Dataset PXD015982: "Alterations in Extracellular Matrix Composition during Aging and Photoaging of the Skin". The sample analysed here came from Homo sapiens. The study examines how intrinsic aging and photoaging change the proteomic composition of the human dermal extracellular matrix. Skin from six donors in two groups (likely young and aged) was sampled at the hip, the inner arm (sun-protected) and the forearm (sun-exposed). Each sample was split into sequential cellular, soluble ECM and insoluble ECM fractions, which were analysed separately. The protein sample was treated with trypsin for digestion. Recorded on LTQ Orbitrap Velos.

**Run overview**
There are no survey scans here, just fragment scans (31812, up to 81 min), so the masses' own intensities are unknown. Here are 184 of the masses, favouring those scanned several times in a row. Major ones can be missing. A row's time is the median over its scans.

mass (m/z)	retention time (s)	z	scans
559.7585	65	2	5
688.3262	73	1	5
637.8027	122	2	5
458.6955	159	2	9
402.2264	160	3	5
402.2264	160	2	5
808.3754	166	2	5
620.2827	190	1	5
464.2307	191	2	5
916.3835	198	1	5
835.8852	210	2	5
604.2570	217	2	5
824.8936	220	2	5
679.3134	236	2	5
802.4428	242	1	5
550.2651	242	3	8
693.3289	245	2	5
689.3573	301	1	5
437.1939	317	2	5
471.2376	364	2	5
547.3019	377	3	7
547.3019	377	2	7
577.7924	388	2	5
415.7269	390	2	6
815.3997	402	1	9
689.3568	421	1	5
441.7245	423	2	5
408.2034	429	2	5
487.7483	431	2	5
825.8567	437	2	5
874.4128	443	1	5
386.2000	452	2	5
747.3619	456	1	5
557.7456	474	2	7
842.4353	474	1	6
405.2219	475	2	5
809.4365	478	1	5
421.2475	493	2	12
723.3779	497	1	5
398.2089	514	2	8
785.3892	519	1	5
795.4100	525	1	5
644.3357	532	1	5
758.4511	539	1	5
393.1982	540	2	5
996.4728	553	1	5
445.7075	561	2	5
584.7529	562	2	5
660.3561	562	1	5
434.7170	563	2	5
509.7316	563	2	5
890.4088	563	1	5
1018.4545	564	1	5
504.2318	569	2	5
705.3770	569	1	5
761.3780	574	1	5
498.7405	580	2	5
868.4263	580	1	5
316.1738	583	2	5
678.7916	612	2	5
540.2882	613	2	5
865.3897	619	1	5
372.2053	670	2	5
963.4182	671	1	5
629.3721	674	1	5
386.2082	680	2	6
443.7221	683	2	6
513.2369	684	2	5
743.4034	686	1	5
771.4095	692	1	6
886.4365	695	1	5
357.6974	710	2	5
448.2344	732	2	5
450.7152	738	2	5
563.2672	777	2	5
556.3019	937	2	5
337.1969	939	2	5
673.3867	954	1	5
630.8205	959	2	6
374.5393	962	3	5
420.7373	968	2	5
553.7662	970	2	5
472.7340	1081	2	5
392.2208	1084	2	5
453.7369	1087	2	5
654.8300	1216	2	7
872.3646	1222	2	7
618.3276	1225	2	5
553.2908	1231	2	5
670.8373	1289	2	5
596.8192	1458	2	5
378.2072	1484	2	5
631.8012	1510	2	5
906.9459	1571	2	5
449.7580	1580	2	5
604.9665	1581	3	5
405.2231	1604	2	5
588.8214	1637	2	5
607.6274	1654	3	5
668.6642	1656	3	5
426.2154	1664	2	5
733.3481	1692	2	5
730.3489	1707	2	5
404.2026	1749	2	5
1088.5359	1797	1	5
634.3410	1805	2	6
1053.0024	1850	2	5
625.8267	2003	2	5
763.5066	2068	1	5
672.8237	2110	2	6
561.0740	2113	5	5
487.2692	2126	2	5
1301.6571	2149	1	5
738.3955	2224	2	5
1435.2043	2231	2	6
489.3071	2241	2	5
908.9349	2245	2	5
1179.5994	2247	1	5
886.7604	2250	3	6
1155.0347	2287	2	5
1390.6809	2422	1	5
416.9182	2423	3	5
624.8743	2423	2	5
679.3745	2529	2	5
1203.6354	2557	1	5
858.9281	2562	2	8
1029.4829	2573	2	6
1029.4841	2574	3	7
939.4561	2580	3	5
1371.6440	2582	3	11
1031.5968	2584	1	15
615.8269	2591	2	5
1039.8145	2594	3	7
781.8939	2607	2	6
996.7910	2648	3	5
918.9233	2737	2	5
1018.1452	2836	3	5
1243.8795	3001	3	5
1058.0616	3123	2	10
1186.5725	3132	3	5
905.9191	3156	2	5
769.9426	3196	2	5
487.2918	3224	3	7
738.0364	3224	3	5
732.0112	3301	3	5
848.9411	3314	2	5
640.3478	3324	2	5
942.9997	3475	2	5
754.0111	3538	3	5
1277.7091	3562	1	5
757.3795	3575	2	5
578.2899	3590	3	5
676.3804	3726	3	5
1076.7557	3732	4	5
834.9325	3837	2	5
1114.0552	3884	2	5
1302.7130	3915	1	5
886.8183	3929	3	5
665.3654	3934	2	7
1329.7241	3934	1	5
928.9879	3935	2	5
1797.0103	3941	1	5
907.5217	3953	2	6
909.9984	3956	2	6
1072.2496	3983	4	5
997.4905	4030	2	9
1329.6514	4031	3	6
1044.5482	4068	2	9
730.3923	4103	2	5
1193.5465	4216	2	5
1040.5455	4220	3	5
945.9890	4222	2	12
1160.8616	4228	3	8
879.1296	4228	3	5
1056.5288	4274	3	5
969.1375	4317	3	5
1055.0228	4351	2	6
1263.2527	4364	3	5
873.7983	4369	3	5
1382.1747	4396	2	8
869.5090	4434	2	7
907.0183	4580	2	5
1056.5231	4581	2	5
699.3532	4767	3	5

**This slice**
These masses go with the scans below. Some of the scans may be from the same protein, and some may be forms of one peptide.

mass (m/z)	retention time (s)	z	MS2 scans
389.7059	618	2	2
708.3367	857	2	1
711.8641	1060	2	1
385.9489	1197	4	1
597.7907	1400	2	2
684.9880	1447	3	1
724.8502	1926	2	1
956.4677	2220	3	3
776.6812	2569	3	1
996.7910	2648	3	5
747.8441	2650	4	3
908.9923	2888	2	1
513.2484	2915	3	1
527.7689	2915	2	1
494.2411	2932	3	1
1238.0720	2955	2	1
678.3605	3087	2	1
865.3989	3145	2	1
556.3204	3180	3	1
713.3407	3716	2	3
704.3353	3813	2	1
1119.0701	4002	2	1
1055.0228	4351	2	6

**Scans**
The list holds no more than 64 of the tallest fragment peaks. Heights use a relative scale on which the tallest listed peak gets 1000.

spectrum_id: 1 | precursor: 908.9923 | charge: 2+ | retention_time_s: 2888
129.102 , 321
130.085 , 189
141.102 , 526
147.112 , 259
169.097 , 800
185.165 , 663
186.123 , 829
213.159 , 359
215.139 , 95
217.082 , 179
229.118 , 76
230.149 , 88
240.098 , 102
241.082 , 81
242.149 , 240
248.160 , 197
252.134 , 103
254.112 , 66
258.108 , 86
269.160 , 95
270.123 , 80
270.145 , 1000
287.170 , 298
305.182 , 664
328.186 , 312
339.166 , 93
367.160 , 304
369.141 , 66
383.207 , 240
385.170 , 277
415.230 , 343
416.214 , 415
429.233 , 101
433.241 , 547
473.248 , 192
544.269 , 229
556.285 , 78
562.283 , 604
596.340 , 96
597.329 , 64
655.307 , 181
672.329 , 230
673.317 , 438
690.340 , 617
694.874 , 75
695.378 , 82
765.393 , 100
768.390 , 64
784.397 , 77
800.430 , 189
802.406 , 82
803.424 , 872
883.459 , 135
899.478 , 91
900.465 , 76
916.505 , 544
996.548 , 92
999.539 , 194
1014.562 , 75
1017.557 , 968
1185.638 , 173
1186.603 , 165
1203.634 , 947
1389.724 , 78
Fragment assignments: 147.112: y1; 248.160: y2; 305.182: y3; 433.241: y4; 562.283: y5; 690.340: y6; 803.424: y7; 916.505: y8; 1017.557: y9; 1203.634: y10; 694.874: y11(2+); 213.159: b2; 328.186: b3; 429.233: b4; 800.430: b6; 1014.562: b8; 129.102: y1-H2O; 130.085: y1-NH3; 230.149: y2-H2O; 287.170: y3-H2O; 415.230: y4-H2O; 416.214: y4-NH3; 544.269: y5-H2O; 672.329: y6-H2O; 673.317: y6-NH3; 899.478: y8-NH3; 999.539: y9-H2O; 1186.603: y10-NH3; 596.340: b5-H2O; 597.329: b5-NH3; 883.459: b7-H2O; 996.548: b8-H2O; 185.165: a2; 215.139: int. TL; 217.082: int. DT; 229.118: int. LD; 240.098: int. QE-H2O; 242.149: int. LQ; 258.108: int. QE; 473.248: int. TK[Carbamidomethyl]W; 695.378: y11(2+) M+1
Leading candidate: VLDTK[Carbamidomethyl]WTLLQEQGTK
Probability: 0.90
Not ruled out: none in contention
Source protein: Keratin, type II cytoskeletal 5 (KRT5, P13647) (or a close relative)

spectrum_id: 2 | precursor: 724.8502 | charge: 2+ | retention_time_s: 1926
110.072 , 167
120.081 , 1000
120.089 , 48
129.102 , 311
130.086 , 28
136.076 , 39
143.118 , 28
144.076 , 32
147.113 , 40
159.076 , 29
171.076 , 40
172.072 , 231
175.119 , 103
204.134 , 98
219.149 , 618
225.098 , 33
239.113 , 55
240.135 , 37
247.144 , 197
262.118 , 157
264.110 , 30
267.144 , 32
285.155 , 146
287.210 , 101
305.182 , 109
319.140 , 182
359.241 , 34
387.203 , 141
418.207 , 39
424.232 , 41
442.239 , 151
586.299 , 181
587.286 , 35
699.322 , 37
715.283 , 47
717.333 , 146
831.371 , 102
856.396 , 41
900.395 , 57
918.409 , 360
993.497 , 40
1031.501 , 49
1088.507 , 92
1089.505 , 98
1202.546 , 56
Fragment assignments: 147.113: y1; 204.134: y2; 305.182: y3; 442.239: y4; 586.299: y6; 717.333: y7; 831.371: y8; 918.409: y9; 1031.501: y10; 1088.507: y11; 1202.546: y12; 247.144: b2; 418.207: b4; 129.102: y1-H2O; 130.086: y1-NH3; 424.232: y4-H2O; 699.322: y7-H2O; 900.395: y9-H2O; 219.149: a2; 144.076: int. NG-CO; 159.076: int. TG; 172.072: int. NG; 225.098: int. SH; 239.113: int. HT; 262.118: int. FN; 285.155: int. NGL; 319.140: int. FNG; 110.072: immonium H; 120.081: immonium F; 1089.505: y11 M+1
Leading candidate: VFNGLSNMGSHTGK
Probability: 0.99
Not ruled out: none in contention
Source protein: Suprabasin (SBSN, Q6UWP8)

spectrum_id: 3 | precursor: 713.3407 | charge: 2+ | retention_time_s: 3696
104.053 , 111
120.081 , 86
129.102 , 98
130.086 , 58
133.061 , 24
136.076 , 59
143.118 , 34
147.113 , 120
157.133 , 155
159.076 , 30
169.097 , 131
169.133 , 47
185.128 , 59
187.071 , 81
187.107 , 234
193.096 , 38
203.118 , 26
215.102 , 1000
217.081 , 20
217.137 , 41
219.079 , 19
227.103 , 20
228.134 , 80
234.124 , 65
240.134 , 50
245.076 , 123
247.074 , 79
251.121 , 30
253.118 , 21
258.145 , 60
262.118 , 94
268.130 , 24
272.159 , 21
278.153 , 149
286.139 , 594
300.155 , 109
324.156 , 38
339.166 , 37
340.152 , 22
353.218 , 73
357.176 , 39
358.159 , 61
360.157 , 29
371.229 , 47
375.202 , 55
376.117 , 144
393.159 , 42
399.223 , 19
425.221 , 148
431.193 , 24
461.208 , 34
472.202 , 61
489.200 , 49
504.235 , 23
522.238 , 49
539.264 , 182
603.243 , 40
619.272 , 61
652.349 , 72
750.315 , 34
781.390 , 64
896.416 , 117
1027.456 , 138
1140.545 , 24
Fragment assignments: 147.113: y1; 278.153: y2; 425.221: y3; 539.264: y4; 652.349: y5; 781.390: y6; 896.416: y7; 1027.456: y8; 1140.545: y9; 215.102: b2; 286.139: b3; 399.223: b4; 129.102: y1-H2O; 130.086: y1-NH3; 522.238: y4-NH3; 268.130: b3-H2O; 187.107: a2; 258.145: a3; 371.229: a4; 157.133: int. AL-CO; 159.076: int. DA-CO; 185.128: int. AL; 187.071: int. DA; 217.081: int. DE-CO; 219.079: int. MD-CO; 228.134: int. IN; 234.124: int. NF-CO; 245.076: int. DE; 247.074: int. MD; 262.118: int. NF; 300.155: int. DAL; 339.166: int. EIN-H2O; 340.152: int. DEI-H2O; 357.176: int. EIN; 358.159: int. DEI; 360.157: int. LMD; 375.202: int. INF; 376.117: int. MDE; 393.159: int. NFM; 431.193: int. DALM; 472.202: int. DEIN; 489.200: int. LMDE; 104.053: immonium M; 120.081: immonium F
Leading candidate: VDALMDEINFMK
Probability: 0.99
Not ruled out: none in contention
Source protein: Keratin, type II cytoskeletal 5 (KRT5, P13647) (or a close relative)

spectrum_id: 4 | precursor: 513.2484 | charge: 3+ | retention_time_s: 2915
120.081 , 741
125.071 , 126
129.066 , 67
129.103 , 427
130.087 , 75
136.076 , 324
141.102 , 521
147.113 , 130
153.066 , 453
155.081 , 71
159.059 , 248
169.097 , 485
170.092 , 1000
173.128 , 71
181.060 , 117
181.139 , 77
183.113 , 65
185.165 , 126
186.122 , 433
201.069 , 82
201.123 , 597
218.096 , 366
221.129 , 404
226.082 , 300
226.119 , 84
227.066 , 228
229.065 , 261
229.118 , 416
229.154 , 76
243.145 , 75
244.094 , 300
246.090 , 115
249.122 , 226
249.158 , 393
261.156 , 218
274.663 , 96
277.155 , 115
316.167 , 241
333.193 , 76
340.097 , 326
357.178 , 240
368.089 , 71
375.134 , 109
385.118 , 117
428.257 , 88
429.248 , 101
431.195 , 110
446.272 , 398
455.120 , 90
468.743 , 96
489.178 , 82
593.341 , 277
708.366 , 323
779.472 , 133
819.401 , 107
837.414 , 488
Fragment assignments: 147.113: y1; 261.156: y2; 446.272: y3; 593.341: y4; 708.366: y5; 837.414: y6; 468.743: y7(2+); 246.090: b2; 489.178: b4; 129.103: y1-H2O; 130.087: y1-NH3; 243.145: y2-H2O; 429.248: y3-NH3; 819.401: y6-H2O; 229.065: b2-NH3; 218.096: a2; 357.178: int. QDL; 375.134: int. MQD; 120.081: immonium F
Leading candidate: NMQDLVEDFK[Carbamidomethyl]NK
Probability: 0.90
Not ruled out: none in contention
Source protein: Keratin, type II cytoskeletal 5 (KRT5, P13647) (or a close relative)

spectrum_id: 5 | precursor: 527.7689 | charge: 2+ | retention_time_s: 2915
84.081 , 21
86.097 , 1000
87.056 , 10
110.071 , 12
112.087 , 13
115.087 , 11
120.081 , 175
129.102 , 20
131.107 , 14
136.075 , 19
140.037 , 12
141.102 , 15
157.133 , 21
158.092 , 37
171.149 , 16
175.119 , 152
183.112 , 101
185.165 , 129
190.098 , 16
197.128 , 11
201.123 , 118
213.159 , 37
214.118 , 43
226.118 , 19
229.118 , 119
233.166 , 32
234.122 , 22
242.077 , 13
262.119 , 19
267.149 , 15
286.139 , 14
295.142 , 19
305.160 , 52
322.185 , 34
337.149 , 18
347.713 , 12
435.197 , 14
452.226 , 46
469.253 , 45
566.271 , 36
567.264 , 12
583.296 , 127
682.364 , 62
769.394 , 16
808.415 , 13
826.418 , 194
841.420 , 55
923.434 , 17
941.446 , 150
Fragment assignments: 175.119: y1; 322.185: y2; 469.253: y3; 583.296: y4; 682.364: y5; 769.394: y6; 826.418: y7; 941.446: y8; 229.118: b2; 286.139: b3; 158.092: y1-NH3; 305.160: y2-NH3; 452.226: y3-NH3; 566.271: y4-NH3; 808.415: y7-H2O; 923.434: y8-H2O; 201.123: a2; 214.118: int. VN; 234.122: int. NF-CO; 262.119: int. NF; 267.149: int. FF-CO; 295.142: int. FF; 86.097: immonium L/I; 87.056: immonium N; 112.087: immonium R-NH3; 120.081: immonium F
Leading candidate: LDGSVNFFR
Probability: 0.99
Not ruled out: none in contention
Source protein: Angiopoietin-related protein 2 (ANGPTL2, Q9UKU9)

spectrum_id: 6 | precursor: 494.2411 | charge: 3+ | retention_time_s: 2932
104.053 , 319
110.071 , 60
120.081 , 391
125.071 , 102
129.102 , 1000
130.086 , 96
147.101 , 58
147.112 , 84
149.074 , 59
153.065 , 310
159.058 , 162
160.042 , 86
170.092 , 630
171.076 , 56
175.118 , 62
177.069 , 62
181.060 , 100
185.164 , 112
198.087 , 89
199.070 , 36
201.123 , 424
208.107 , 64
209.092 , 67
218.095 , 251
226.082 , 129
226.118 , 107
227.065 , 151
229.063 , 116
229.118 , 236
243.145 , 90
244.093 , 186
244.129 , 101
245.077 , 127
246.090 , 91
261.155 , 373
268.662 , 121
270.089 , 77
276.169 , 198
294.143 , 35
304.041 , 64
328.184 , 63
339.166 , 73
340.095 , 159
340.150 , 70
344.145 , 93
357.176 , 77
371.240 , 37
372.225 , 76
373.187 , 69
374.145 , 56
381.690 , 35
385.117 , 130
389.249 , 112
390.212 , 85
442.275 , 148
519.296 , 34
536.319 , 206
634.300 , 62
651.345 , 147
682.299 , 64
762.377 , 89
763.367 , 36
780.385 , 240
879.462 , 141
Compared with scan 4, this peptide measures about 57.02 Da lighter. Recurring here: scan 4's b2, y1 and y2. Moved by the same mass: scan 4's y3 to 389.249, y4 to 536.319, y5 to 651.345, y6 to 780.385.
Fragment assignments: 147.112: y1; 261.155: y2; 389.249: y3; 536.319: y4; 268.662: y4(2+); 651.345: y5; 780.385: y6; 879.462: y7; 246.090: b2; 374.145: b3; 129.102: y1-H2O; 130.086: y1-NH3; 243.145: y2-H2O; 244.129: y2-NH3; 371.240: y3-H2O; 372.225: y3-NH3; 519.296: y4-NH3; 762.377: y6-H2O; 763.367: y6-NH3; 381.690: y6-H2O(2+); 229.063: b2-NH3; 218.095: a2; 328.184: int. DLV; 344.145: int. VED; 357.176: int. QDL; 390.212: int. FKN; 104.053: immonium M; 120.081: immonium F
Leading candidate: NMQDLVEDFKNK
Probability: 0.99
Not ruled out: none in contention
Source protein: Keratin, type II cytoskeletal 5 (KRT5, P13647) (or a close relative)

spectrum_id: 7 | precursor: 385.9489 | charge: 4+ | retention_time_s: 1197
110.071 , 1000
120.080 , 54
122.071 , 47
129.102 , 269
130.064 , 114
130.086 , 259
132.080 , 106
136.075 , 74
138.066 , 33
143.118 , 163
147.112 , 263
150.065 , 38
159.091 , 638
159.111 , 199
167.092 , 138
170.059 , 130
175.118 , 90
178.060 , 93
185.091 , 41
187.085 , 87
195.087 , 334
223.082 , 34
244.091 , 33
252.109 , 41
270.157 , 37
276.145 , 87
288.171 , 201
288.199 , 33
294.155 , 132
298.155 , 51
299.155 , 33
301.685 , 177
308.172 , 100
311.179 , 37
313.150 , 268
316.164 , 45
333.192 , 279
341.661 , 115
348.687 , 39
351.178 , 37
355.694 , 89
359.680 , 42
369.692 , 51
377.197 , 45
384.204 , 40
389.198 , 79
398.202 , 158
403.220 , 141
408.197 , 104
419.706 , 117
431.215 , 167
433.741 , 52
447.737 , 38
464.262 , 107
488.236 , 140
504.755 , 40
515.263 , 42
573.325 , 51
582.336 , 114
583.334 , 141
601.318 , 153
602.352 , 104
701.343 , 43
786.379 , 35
Fragment assignments: 147.112: y1; 333.192: y2; 308.172: b3; 464.262: b5; 601.318: b6; 369.692: b7(2+); 398.202: b8(2+); 447.737: b9(2+); 504.755: b10(2+); 129.102: y1-H2O; 130.086: y1-NH3; 316.164: y2-NH3; 515.263: y4-H2O; 786.379: y7-NH3; 389.198: b8-H2O(2+); 143.118: a2; 573.325: a6; 167.092: int. GH-CO; 195.087: int. GH; 244.091: int. NE; 252.109: int. GHG; 294.155: int. HGV; 351.178: int. GHGV; 408.197: int. HGVN; 431.215: int. HGVH; 110.071: immonium H; 159.091: immonium W
Leading candidate: LGHGVHHGVNEAWK
Probability: 0.99
Not ruled out: none in contention
Source protein: Suprabasin (SBSN, Q6UWP8)

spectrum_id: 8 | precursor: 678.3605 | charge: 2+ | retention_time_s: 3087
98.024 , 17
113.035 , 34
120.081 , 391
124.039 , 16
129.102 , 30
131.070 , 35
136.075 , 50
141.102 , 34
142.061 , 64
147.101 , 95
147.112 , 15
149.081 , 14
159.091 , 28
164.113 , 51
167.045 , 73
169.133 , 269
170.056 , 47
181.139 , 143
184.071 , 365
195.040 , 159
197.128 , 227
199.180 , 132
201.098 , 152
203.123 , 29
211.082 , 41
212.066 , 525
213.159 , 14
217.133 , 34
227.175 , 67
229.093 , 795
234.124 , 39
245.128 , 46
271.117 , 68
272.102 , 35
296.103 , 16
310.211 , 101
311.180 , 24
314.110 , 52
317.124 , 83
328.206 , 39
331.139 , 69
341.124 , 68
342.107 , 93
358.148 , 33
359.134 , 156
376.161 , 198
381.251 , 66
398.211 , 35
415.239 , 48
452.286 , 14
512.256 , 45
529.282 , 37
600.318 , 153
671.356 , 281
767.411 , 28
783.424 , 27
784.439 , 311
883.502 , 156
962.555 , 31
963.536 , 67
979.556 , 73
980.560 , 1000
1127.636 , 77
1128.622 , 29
Fragment assignments: 181.139: y1; 328.206: y2; 415.239: y3; 529.282: y4; 600.318: y5; 671.356: y6; 784.439: y7; 883.502: y8; 980.560: y9; 1127.636: y10; 229.093: b2; 376.161: b3; 164.113: y1-NH3; 311.180: y2-NH3; 398.211: y3-NH3; 512.256: y4-NH3; 767.411: y7-NH3; 962.555: y9-H2O; 963.536: y9-NH3; 211.082: b2-H2O; 212.066: b2-NH3; 358.148: b3-H2O; 359.134: b3-NH3; 201.098: a2; 169.133: int. PV-CO; 197.128: int. PV; 213.159: int. VL; 217.133: int. FP-CO; 245.128: int. FP; 310.211: int. PVL; 381.251: int. PVLA; 452.286: int. PVLAA; 120.081: immonium F
Leading candidate: NNFPVLAANSFR[Label:13C(6)]
Probability: 0.99
Not ruled out: none in contention
Source protein: Chondroadherin (CHAD, O15335)

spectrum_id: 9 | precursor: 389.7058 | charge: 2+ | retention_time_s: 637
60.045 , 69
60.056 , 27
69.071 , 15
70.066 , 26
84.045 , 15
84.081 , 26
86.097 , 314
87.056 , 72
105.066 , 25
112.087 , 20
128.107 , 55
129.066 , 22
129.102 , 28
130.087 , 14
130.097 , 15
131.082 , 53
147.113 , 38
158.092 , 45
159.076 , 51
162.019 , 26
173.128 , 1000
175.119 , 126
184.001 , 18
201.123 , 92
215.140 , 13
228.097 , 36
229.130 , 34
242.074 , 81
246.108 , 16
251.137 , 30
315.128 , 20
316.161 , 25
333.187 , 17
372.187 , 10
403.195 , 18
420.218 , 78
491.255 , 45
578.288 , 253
Fragment assignments: 175.119: y1; 333.187: y3; 420.218: y4; 491.255: y5; 578.288: y6; 201.123: b2; 158.092: y1-NH3; 229.130: y2-NH3; 316.161: y3-NH3; 403.195: y4-NH3; 60.045: a1; 173.128: a2; 131.082: int. SA-CO; 159.076: int. SA; 228.097: int. SAS-H2O; 246.108: int. SAS; 86.097: immonium L/I; 112.087: immonium R-NH3
Leading candidate: SISASSAR
Probability: 0.99
Not ruled out: none in contention
Source protein: Keratin, type I cytoskeletal 15 (KRT15, P19012) (or a close relative)

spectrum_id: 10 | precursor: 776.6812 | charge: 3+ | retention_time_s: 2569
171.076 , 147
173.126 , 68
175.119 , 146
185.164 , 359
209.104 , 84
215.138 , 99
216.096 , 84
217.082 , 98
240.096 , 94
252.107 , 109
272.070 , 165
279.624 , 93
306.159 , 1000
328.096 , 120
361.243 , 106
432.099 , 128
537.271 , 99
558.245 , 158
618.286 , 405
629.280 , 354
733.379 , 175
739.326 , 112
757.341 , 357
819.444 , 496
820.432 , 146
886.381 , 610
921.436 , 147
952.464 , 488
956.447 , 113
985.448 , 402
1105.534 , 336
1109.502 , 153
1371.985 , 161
Fragment assignments: 175.119: y1; 306.159: y2; 558.245: y4; 279.624: y4(2+); 629.280: y5; 757.341: y6; 886.381: y7; 985.448: y8; 217.082: b2; 739.326: y6-H2O; 209.104: int. HA; 215.138: int. TI; 216.096: int. SQ; 252.107: int. NH
Leading candidate: ESM[Oxidation]DTINHASQLVEQAHDMR
Probability: 0.90
Not ruled out: none in contention
Source protein: Laminin subunit alpha-4 (LAMA4, Q16363)

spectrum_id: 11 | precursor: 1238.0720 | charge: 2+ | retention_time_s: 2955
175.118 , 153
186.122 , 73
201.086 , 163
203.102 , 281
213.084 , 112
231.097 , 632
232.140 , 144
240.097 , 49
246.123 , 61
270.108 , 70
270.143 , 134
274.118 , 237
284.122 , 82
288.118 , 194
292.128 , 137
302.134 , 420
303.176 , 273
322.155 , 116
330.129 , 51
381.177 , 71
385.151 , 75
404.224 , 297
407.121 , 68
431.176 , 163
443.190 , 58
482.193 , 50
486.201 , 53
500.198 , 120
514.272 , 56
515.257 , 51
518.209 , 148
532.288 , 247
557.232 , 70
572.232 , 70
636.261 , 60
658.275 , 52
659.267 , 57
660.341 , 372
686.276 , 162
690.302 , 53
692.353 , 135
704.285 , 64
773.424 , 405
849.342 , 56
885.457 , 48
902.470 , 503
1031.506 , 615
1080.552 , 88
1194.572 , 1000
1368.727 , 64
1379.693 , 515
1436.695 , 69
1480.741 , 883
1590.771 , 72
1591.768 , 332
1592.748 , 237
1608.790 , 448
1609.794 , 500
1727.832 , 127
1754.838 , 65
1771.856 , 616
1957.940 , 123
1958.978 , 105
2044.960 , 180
Fragment assignments: 175.118: y1; 232.140: y2; 303.176: y3; 404.224: y4; 532.288: y5; 660.341: y6; 773.424: y7; 902.470: y8; 1031.506: y9; 1194.572: y10; 1379.693: y11; 1480.741: y12; 1608.790: y13; 1771.856: y14; 1957.940: y15; 2044.960: y16; 231.097: b2; 302.134: b3; 431.176: b4; 518.209: b5; 704.285: b6; 514.272: y5-H2O; 515.257: y5-NH3; 1590.771: y13-H2O; 1591.768: y13-NH3; 1754.838: y14-NH3; 213.084: b2-H2O; 284.122: b3-H2O; 500.198: b5-H2O; 686.276: b6-H2O; 849.342: b7-H2O; 203.102: a2; 201.086: int. EA; 246.123: int. SW-CO; 270.108: int. AES-H2O; 274.118: int. SW; 288.118: int. AES; 292.128: int. YQ; 330.129: int. EAE; 1609.794: y13 M+1
Leading candidate: TEAESWYQTK[Carbamidomethyl]YEELQQTAGR
Probability: 0.90
Not ruled out: none in contention
Source protein: Keratin, type II cytoskeletal 5 (KRT5, P13647) (or a close relative)

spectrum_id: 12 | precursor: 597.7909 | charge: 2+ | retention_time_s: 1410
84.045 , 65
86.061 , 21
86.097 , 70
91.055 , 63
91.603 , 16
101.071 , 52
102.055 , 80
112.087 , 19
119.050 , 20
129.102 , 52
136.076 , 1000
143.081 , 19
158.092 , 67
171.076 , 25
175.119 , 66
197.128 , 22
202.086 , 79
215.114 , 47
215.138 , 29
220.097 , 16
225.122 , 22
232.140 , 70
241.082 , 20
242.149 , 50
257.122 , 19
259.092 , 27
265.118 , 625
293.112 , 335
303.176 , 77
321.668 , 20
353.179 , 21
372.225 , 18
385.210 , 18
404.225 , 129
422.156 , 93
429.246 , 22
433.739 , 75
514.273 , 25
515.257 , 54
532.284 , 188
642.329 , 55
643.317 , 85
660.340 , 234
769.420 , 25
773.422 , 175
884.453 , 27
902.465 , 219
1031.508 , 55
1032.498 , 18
Against scan 11, this peptide measures about 1280.56 Da lighter. The peaks in common include that scan's y2, y3, y4, y5, y6, y7, y8 and y9.
Fragment assignments: 175.119: y1; 232.140: y2; 303.176: y3; 404.225: y4; 532.284: y5; 660.340: y6; 773.422: y7; 902.465: y8; 1031.508: y9; 293.112: b2; 422.156: b3; 158.092: y1-NH3; 215.114: y2-NH3; 514.273: y5-H2O; 515.257: y5-NH3; 642.329: y6-H2O; 643.317: y6-NH3; 321.668: y6-H2O(2+); 884.453: y8-H2O; 265.118: a2; 241.082: int. EE-H2O; 242.149: int. LQ; 257.122: int. QQ; 259.092: int. EE; 84.045: immonium E-H2O; 86.097: immonium L/I; 101.071: immonium Q; 102.055: immonium E; 112.087: immonium R-NH3; 136.076: immonium Y
Leading candidate: YEELQQTAGR
Probability: 0.99
Not ruled out: none in contention
Source protein: Keratin, type II cytoskeletal 5 (KRT5, P13647) (or a close relative)

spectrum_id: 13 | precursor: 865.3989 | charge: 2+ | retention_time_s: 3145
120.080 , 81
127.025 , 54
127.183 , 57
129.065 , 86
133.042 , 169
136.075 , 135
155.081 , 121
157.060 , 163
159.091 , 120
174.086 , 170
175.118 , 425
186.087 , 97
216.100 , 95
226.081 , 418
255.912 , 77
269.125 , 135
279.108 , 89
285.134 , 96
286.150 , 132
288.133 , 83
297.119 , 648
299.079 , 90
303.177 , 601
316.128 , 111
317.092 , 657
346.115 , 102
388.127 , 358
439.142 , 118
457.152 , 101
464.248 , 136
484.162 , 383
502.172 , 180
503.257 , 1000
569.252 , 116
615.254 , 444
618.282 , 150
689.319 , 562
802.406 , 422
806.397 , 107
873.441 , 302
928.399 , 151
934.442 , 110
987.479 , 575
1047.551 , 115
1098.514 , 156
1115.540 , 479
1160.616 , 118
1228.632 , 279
Fragment assignments: 175.118: y1; 303.177: y2; 503.257: y4; 618.282: y5; 689.319: y6; 802.406: y7; 873.441: y8; 987.479: y9; 1115.540: y10; 1228.632: y11; 157.060: b1; 317.092: b2; 388.127: b3; 502.172: b4; 615.254: b5; 928.399: b8; 286.150: y2-NH3; 1098.514: y10-NH3; 299.079: b2-H2O; 484.162: b4-H2O; 129.065: a1; 186.087: int. AN; 346.115: int. C[Carbamidomethyl]AN; 133.042: immonium C(cam)
Leading candidate: [Formyl]-QC[Carbamidomethyl]ANLQNAIADAEQR
Probability: 0.90
Not ruled out: none in contention
Source protein: Keratin, type II cytoskeletal 5 (KRT5, P13647) (or a close relative)

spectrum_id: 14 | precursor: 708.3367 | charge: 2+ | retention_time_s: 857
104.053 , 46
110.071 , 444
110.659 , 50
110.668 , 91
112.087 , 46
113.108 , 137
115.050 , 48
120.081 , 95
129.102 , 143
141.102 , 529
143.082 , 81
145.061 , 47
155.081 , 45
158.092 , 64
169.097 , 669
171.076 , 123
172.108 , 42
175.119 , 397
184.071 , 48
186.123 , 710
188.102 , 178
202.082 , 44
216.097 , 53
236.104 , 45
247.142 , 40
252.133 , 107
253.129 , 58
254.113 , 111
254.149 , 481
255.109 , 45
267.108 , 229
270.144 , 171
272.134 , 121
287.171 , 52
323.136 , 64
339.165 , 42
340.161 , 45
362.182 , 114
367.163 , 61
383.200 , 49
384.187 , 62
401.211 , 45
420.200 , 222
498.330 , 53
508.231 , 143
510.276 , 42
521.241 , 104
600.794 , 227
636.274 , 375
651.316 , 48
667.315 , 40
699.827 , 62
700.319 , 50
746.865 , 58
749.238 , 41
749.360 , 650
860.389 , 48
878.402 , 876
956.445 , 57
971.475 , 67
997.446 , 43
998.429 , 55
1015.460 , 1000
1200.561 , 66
Fragment assignments: 175.119: y1; 420.200: y3; 636.274: y5; 749.360: y6; 878.402: y7; 1015.460: y8; 508.231: y8(2+); 600.794: y9(2+); 651.316: y10(2+); 216.097: b2; 401.211: b3; 667.315: b5; 158.092: y1-NH3; 272.134: y2-NH3; 860.389: y7-H2O; 997.446: y8-H2O; 998.429: y8-NH3; 383.200: b3-H2O; 384.187: b3-NH3; 521.241: b4-NH3; 188.102: a2; 699.827: prec-NH3(2+); 267.108: int. HE; 287.171: int. TK[Carbamidomethyl]; 104.053: immonium M; 110.071: immonium H; 112.087: immonium R-NH3
Leading candidate: NTK[Carbamidomethyl]HEISEMNR
Probability: 0.90
Not ruled out: none in contention
Source protein: Keratin, type II cytoskeletal 5 (KRT5, P13647) (or a close relative)

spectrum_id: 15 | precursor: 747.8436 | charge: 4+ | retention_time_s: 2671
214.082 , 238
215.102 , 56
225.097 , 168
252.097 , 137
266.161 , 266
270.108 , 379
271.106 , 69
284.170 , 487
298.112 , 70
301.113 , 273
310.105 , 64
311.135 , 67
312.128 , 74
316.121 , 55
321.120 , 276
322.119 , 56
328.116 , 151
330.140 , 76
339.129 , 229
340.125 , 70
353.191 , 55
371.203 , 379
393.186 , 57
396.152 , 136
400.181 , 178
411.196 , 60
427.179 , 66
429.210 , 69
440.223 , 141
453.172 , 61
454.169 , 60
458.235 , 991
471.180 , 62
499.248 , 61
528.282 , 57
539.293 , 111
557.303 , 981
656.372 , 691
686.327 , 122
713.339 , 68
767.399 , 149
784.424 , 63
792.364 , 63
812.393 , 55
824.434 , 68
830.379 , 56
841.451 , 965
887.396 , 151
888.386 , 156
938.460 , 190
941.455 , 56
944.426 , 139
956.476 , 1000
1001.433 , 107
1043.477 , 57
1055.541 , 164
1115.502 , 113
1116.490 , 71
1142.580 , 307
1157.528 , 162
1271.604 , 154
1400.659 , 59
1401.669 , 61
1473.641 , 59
Fragment assignments: 284.170: y2; 371.203: y3; 458.235: y4; 557.303: y5; 656.372: y6; 784.424: y7; 841.451: y8; 956.476: y9; 1055.541: y10; 528.282: y10(2+); 1142.580: y11; 1271.604: y12; 1400.659: y13; 266.161: y2-H2O; 353.191: y3-H2O; 440.223: y4-H2O; 539.293: y5-H2O; 767.399: y7-NH3; 824.434: y8-NH3; 938.460: y9-H2O; 270.108: b3-H2O; 471.180: b6-H2O; 215.102: int. VD; 225.097: int. SH; 301.113: int. DGQ; 312.128: int. SSH; 400.181: int. VDGQ; 411.196: int. VSSH; 1401.669: y13 M+1
Leading candidate: EASSGGGGSSSNFHINVEESVDGQVVSSHK
Probability: 0.90
Not ruled out: none in contention
Source protein: Keratin, type I cytoskeletal 15 (KRT15, P19012) (or a close relative)

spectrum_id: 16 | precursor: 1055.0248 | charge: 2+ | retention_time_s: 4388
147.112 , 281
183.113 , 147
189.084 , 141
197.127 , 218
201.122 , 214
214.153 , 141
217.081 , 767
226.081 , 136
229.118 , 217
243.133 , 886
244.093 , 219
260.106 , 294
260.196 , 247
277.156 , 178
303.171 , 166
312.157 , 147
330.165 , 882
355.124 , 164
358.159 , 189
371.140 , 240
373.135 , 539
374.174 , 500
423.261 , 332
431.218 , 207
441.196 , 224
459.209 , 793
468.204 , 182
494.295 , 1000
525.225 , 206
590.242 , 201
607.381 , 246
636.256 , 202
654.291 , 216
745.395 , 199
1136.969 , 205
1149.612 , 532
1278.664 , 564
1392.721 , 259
Fragment assignments: 147.112: y1; 260.196: y2; 423.261: y3; 494.295: y4; 607.381: y5; 1149.612: y10; 1278.664: y11; 217.081: b2; 330.165: b3; 459.209: b4; 590.242: b5; 312.157: b3-H2O; 441.196: b4-H2O; 189.084: a2; 201.122: int. DL-CO; 226.081: int. NE-H2O; 229.118: int. DL; 243.133: int. LE; 244.093: int. NE; 260.106: int. MQ; 277.156: int. YL; 355.124: int. NEE-H2O; 358.159: int. DLE; 373.135: int. NEE; 374.174: int. LEM
Leading candidate: TDLEMQIEGLNEELAYLK
Probability: 0.99
Not ruled out: none in contention
Source protein: Keratin, type I cytoskeletal 15 (KRT15, P19012) (or a close relative)

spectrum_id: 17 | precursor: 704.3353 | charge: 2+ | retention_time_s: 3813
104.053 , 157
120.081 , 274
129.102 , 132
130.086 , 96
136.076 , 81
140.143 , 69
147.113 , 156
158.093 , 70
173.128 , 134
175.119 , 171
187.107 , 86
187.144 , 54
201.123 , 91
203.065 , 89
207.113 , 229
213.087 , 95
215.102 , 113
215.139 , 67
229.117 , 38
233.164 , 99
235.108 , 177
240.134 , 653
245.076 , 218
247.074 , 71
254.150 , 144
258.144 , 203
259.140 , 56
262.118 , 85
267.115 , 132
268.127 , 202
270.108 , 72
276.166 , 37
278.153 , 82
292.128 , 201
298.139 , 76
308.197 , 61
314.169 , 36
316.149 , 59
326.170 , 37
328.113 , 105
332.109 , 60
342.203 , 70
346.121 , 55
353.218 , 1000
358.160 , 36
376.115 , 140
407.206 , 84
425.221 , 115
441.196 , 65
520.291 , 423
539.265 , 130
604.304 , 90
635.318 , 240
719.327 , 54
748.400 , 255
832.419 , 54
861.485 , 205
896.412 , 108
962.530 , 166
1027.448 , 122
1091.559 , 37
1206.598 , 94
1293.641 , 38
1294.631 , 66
Relative to scan 3, this peptide measures about 18.01 Da lighter. Recurring here: scan 3's y1, y2, y3, y4, y7 and y8. Shifted by that mass: that scan's b3 to 268.127.
Fragment assignments: 147.113: y1; 278.153: y2; 425.221: y3; 539.265: y4; 896.412: y7; 1027.448: y8; 268.127: b3; 129.102: y1-H2O; 130.086: y1-NH3; 635.318: y5-NH3; 240.134: a3; 358.160: int. DEI; 376.115: int. MDE; 104.053: immonium M; 120.081: immonium F
Leading candidate: VD[Dehydrated]ALMDEINFMK
Probability: 0.55
Not ruled out: none in contention
Source protein: Keratin, type II cytoskeletal 5 (KRT5, P13647) (or a close relative), if the peptide is right

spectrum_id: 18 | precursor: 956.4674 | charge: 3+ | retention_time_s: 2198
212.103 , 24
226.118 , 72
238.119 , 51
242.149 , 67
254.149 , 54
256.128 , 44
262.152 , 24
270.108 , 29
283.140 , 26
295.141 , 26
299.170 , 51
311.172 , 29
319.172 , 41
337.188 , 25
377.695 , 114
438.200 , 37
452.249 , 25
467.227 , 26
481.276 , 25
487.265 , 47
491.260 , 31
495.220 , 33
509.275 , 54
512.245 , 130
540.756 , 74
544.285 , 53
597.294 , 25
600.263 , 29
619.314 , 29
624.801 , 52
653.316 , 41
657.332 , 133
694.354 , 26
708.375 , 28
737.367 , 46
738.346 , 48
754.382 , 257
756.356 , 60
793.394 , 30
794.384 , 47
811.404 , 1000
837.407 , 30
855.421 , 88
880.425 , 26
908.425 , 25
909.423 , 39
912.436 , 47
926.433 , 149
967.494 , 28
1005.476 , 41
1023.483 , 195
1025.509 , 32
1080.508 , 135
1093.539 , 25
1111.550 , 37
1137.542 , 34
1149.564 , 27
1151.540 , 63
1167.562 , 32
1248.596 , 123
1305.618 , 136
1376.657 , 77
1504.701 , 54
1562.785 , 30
Fragment assignments: none
Leading candidate: no peptide assigned

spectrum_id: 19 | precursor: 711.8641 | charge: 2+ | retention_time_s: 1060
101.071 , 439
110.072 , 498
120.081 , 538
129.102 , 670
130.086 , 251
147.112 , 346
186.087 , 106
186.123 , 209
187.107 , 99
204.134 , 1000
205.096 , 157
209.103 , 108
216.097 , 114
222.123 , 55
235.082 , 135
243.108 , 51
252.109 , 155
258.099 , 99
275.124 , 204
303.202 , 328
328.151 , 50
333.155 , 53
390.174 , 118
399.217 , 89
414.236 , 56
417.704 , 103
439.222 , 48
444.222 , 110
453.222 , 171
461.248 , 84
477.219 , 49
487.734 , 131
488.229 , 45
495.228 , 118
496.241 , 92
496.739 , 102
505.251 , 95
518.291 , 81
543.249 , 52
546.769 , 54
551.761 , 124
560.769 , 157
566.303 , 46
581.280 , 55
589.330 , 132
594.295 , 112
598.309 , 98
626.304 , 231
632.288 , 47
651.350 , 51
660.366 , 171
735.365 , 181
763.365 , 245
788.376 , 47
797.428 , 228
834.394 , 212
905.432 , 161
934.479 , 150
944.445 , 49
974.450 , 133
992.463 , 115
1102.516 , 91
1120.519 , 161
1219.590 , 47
Fragment assignments: 147.112: y1; 204.134: y2; 303.202: y3; 518.291: y5; 589.330: y6; 660.366: y7; 797.428: y8; 399.217: y8(2+); 934.479: y9; 205.096: b2; 333.155: b3; 390.174: b4; 626.304: b6; 763.365: b7; 834.394: b8; 417.704: b8(2+); 905.432: b9; 453.222: b9(2+); 992.463: b10; 496.739: b10(2+); 1120.519: b11; 560.769: b11(2+); 1219.590: b12; 129.102: y1-H2O; 130.086: y1-NH3; 186.123: y2-H2O; 187.107: y2-NH3; 414.236: y4-NH3; 444.222: b9-H2O(2+); 974.450: b10-H2O; 487.734: b10-H2O(2+); 488.229: b10-NH3(2+); 1102.516: b11-H2O; 551.761: b11-H2O(2+); 598.309: a6; 735.365: a7; 186.087: int. GQ; 209.103: int. HA; 216.097: int. SQ; 243.108: int. GQG; 275.124: int. HH; 101.071: immonium Q; 110.072: immonium H; 120.081: immonium F
Leading candidate: FGQGVHHAASQVGK
Probability: 0.99
Not ruled out: none in contention
Source protein: Suprabasin (SBSN, Q6UWP8)

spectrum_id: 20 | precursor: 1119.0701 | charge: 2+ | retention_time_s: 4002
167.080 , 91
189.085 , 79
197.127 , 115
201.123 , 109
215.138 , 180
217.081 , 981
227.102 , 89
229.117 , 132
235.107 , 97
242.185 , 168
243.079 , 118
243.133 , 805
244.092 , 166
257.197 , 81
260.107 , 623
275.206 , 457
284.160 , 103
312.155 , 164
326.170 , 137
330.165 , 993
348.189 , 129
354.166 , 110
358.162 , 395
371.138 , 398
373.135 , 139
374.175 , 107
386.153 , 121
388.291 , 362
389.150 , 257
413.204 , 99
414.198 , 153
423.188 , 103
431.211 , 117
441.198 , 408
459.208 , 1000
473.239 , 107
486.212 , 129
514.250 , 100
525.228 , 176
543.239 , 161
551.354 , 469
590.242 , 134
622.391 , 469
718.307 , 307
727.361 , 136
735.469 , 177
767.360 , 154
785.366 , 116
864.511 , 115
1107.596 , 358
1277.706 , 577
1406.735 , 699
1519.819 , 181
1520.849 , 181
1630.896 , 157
Compared with scan 16, this peptide measures about 128.09 Da heavier. The peaks in common include that scan's b2, b3, b4 and b5. Shifted by that mass: that scan's y1 to 275.206 (y2 here), y2 to 388.291 (y3 here), y3 to 551.354 (y4 here), y4 to 622.391 (y5 here), y5 to 735.469 (y6 here).
Fragment assignments: 275.206: y2; 388.291: y3; 551.354: y4; 622.391: y5; 735.469: y6; 864.511: y7; 1107.596: y9; 1277.706: y11; 1406.735: y12; 1519.819: y13; 217.081: b2; 330.165: b3; 459.208: b4; 590.242: b5; 718.307: b6; 257.197: y2-H2O; 312.155: b3-H2O; 441.198: b4-H2O; 189.085: a2; 431.211: a4; 201.123: int. DL-CO; 215.138: int. LE-CO; 229.117: int. DL; 235.107: int. AY; 242.185: int. LK; 243.133: int. LE; 244.092: int. NE; 260.107: int. MQ; 348.189: int. LAY; 358.162: int. DLE; 371.138: int. EMQ-H2O; 373.135: int. NEE; 374.175: int. LEM; 389.150: int. EMQ; 414.198: int. EGLN
Leading candidate: TDLEMQIEGLNEELAYLKK
Probability: 0.99
Not ruled out: none in contention
Source protein: Keratin, type I cytoskeletal 15 (KRT15, P19012) (or a close relative)

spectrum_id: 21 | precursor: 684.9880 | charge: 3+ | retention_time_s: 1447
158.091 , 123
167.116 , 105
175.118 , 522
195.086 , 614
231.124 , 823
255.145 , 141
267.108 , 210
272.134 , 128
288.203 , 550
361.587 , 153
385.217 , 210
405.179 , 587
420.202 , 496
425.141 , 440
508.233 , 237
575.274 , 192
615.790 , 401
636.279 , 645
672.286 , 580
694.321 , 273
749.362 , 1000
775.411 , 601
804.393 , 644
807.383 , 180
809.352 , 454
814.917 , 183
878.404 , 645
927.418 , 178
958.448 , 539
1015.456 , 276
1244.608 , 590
Against scan 14, this peptide measures about 637.28 Da heavier. Recurring here: that scan's y1, y3, y5, y6, y7, y8 and y8(2+).
Fragment assignments: 175.118: y1; 420.202: y3; 636.279: y5; 749.362: y6; 878.404: y7; 1015.456: y8; 508.233: y8(2+); 1244.608: y10; 814.917: y13(2+); 958.448: y16(2+); 195.086: b2; 425.141: b4; 694.321: b6; 809.352: b7; 405.179: b7(2+); 158.091: y1-NH3; 272.134: y2-NH3; 267.108: int. HE; 385.217: int. DLR
Leading candidate: HGDDLRN[Deamidated]TKHEISEMNR
Probability: 0.98
Not ruled out: none in contention
Source protein: Keratin, type II cytoskeletal 5 (KRT5, P13647) (or a close relative)

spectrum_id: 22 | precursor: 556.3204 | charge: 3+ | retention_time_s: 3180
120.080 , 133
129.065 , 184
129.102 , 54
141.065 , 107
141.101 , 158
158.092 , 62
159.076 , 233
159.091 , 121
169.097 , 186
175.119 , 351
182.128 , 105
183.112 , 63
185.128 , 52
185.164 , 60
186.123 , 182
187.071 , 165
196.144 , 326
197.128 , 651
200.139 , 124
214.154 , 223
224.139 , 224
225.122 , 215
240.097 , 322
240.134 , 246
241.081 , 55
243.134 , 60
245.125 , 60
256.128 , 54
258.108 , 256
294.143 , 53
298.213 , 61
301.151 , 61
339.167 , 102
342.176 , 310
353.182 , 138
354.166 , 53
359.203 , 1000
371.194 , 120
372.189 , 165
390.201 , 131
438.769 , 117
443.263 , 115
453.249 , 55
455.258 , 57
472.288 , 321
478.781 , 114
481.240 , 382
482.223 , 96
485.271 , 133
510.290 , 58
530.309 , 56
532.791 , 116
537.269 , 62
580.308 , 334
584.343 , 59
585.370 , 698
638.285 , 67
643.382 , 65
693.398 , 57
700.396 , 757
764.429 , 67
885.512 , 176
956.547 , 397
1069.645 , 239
Fragment assignments: 175.119: y1; 359.203: y3; 472.288: y4; 585.370: y5; 700.396: y6; 885.512: y7; 443.263: y7(2+); 956.547: y8; 478.781: y8(2+); 1069.645: y9; 371.194: b3; 158.092: y1-NH3; 245.125: y2-NH3; 342.176: y3-NH3; 455.258: y4-NH3; 224.139: b2-H2O; 225.122: b2-NH3; 353.182: b3-H2O; 354.166: b3-NH3; 481.240: b4-H2O; 482.223: b4-NH3; 580.308: b5-H2O; 693.398: b6-H2O; 764.429: b7-H2O; 532.791: b9-H2O(2+); 214.154: a2; 185.128: int. IA; 240.097: int. EQ-H2O; 243.134: int. LE; 258.108: int. EQ; 301.151: int. K[Carbamidomethyl]D; 372.189: int. AK[Carbamidomethyl]D; 485.271: int. IAK[Carbamidomethyl]D
Leading candidate: QLEQVIAK[Carbamidomethyl]DLLPSR
Probability: 0.90
Not ruled out: none in contention
Source protein: Fibrinogen alpha chain (FGA, P02671)

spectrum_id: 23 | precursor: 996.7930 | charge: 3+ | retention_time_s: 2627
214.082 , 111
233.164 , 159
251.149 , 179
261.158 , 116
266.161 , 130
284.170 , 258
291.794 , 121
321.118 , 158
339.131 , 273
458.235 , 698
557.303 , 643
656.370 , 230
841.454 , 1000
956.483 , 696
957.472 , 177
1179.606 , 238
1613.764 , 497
The same neutral mass as scan 15, in a different charge state. The peaks in common include scan 15's y2, y4, y5, y6, y8 and y9.
Fragment assignments: 284.170: y2; 458.235: y4; 557.303: y5; 656.370: y6; 841.454: y8; 956.483: y9; 1613.764: y15; 266.161: y2-H2O; 251.149: int. HI
Leading candidate: EASSGGGGSSSNFHINVEESVDGQVVSSHK
Probability: 0.60
Not ruled out: none in contention
Source protein: Keratin, type I cytoskeletal 15 (KRT15, P19012) (or a close relative), if the peptide is right

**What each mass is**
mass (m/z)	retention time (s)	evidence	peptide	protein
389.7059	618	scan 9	SISASSAR	KRT15 (or a close relative)
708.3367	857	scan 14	NTK[Carbamidomethyl]HEISEMNR	KRT5 (or a close relative)
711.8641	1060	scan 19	FGQGVHHAASQVGK	SBSN
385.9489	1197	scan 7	LGHGVHHGVNEAWK	SBSN
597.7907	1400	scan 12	YEELQQTAGR	KRT5 (or a close relative)
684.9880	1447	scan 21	HGDDLRN[Deamidated]TKHEISEMNR	KRT5 (or a close relative)
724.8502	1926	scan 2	VFNGLSNMGSHTGK	SBSN
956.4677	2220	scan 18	unlabelled	-
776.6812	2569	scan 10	ESM[Oxidation]DTINHASQLVEQAHDMR	LAMA4
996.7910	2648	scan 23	EASSGGGGSSSNFHINVEESVDGQVVSSHK (uncertain)	KRT15 (or a close relative), if the peptide is right
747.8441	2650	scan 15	EASSGGGGSSSNFHINVEESVDGQVVSSHK	KRT15 (or a close relative)
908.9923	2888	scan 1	VLDTK[Carbamidomethyl]WTLLQEQGTK	KRT5 (or a close relative)
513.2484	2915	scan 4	NMQDLVEDFK[Carbamidomethyl]NK	KRT5 (or a close relative)
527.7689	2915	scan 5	LDGSVNFFR	ANGPTL2
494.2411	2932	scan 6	NMQDLVEDFKNK	KRT5 (or a close relative)
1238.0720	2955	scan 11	TEAESWYQTK[Carbamidomethyl]YEELQQTAGR	KRT5 (or a close relative)
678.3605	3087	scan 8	NNFPVLAANSFR[Label:13C(6)]	CHAD
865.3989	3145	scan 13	[Formyl]-QC[Carbamidomethyl]ANLQNAIADAEQR	KRT5 (or a close relative)
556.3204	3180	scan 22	QLEQVIAK[Carbamidomethyl]DLLPSR	FGA
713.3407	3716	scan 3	VDALMDEINFMK	KRT5 (or a close relative)
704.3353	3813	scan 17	VD[Dehydrated]ALMDEINFMK (uncertain)	KRT5 (or a close relative), if the peptide is right
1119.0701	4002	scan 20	TDLEMQIEGLNEELAYLKK	KRT15 (or a close relative)
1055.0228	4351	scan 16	TDLEMQIEGLNEELAYLK	KRT15 (or a close relative)

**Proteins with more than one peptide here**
- Scans 1, 3, 4, 6, 11, 12, 13, 14 and 21: 8 peptides of Keratin, type II cytoskeletal 5 (KRT5, P13647). These scans cover residues 195-209, 246-257, 293-304, 355-391 and 406-420 of its 590 residues. 1 of the peptides could also come from a close relative. Scan 17 may belong here too.
- Scans 2, 7 and 19: 3 peptides of Suprabasin (SBSN, Q6UWP8). These scans cover residues 68-81, 368-381 and 386-399 of its 590 residues.
- Scans 9, 15, 16 and 20: 4 peptides of Keratin, type I cytoskeletal 15 (KRT15, P19012). These scans cover residues 43-50, 224-242 and 424-453 of its 456 residues. Scan 23 may belong here too.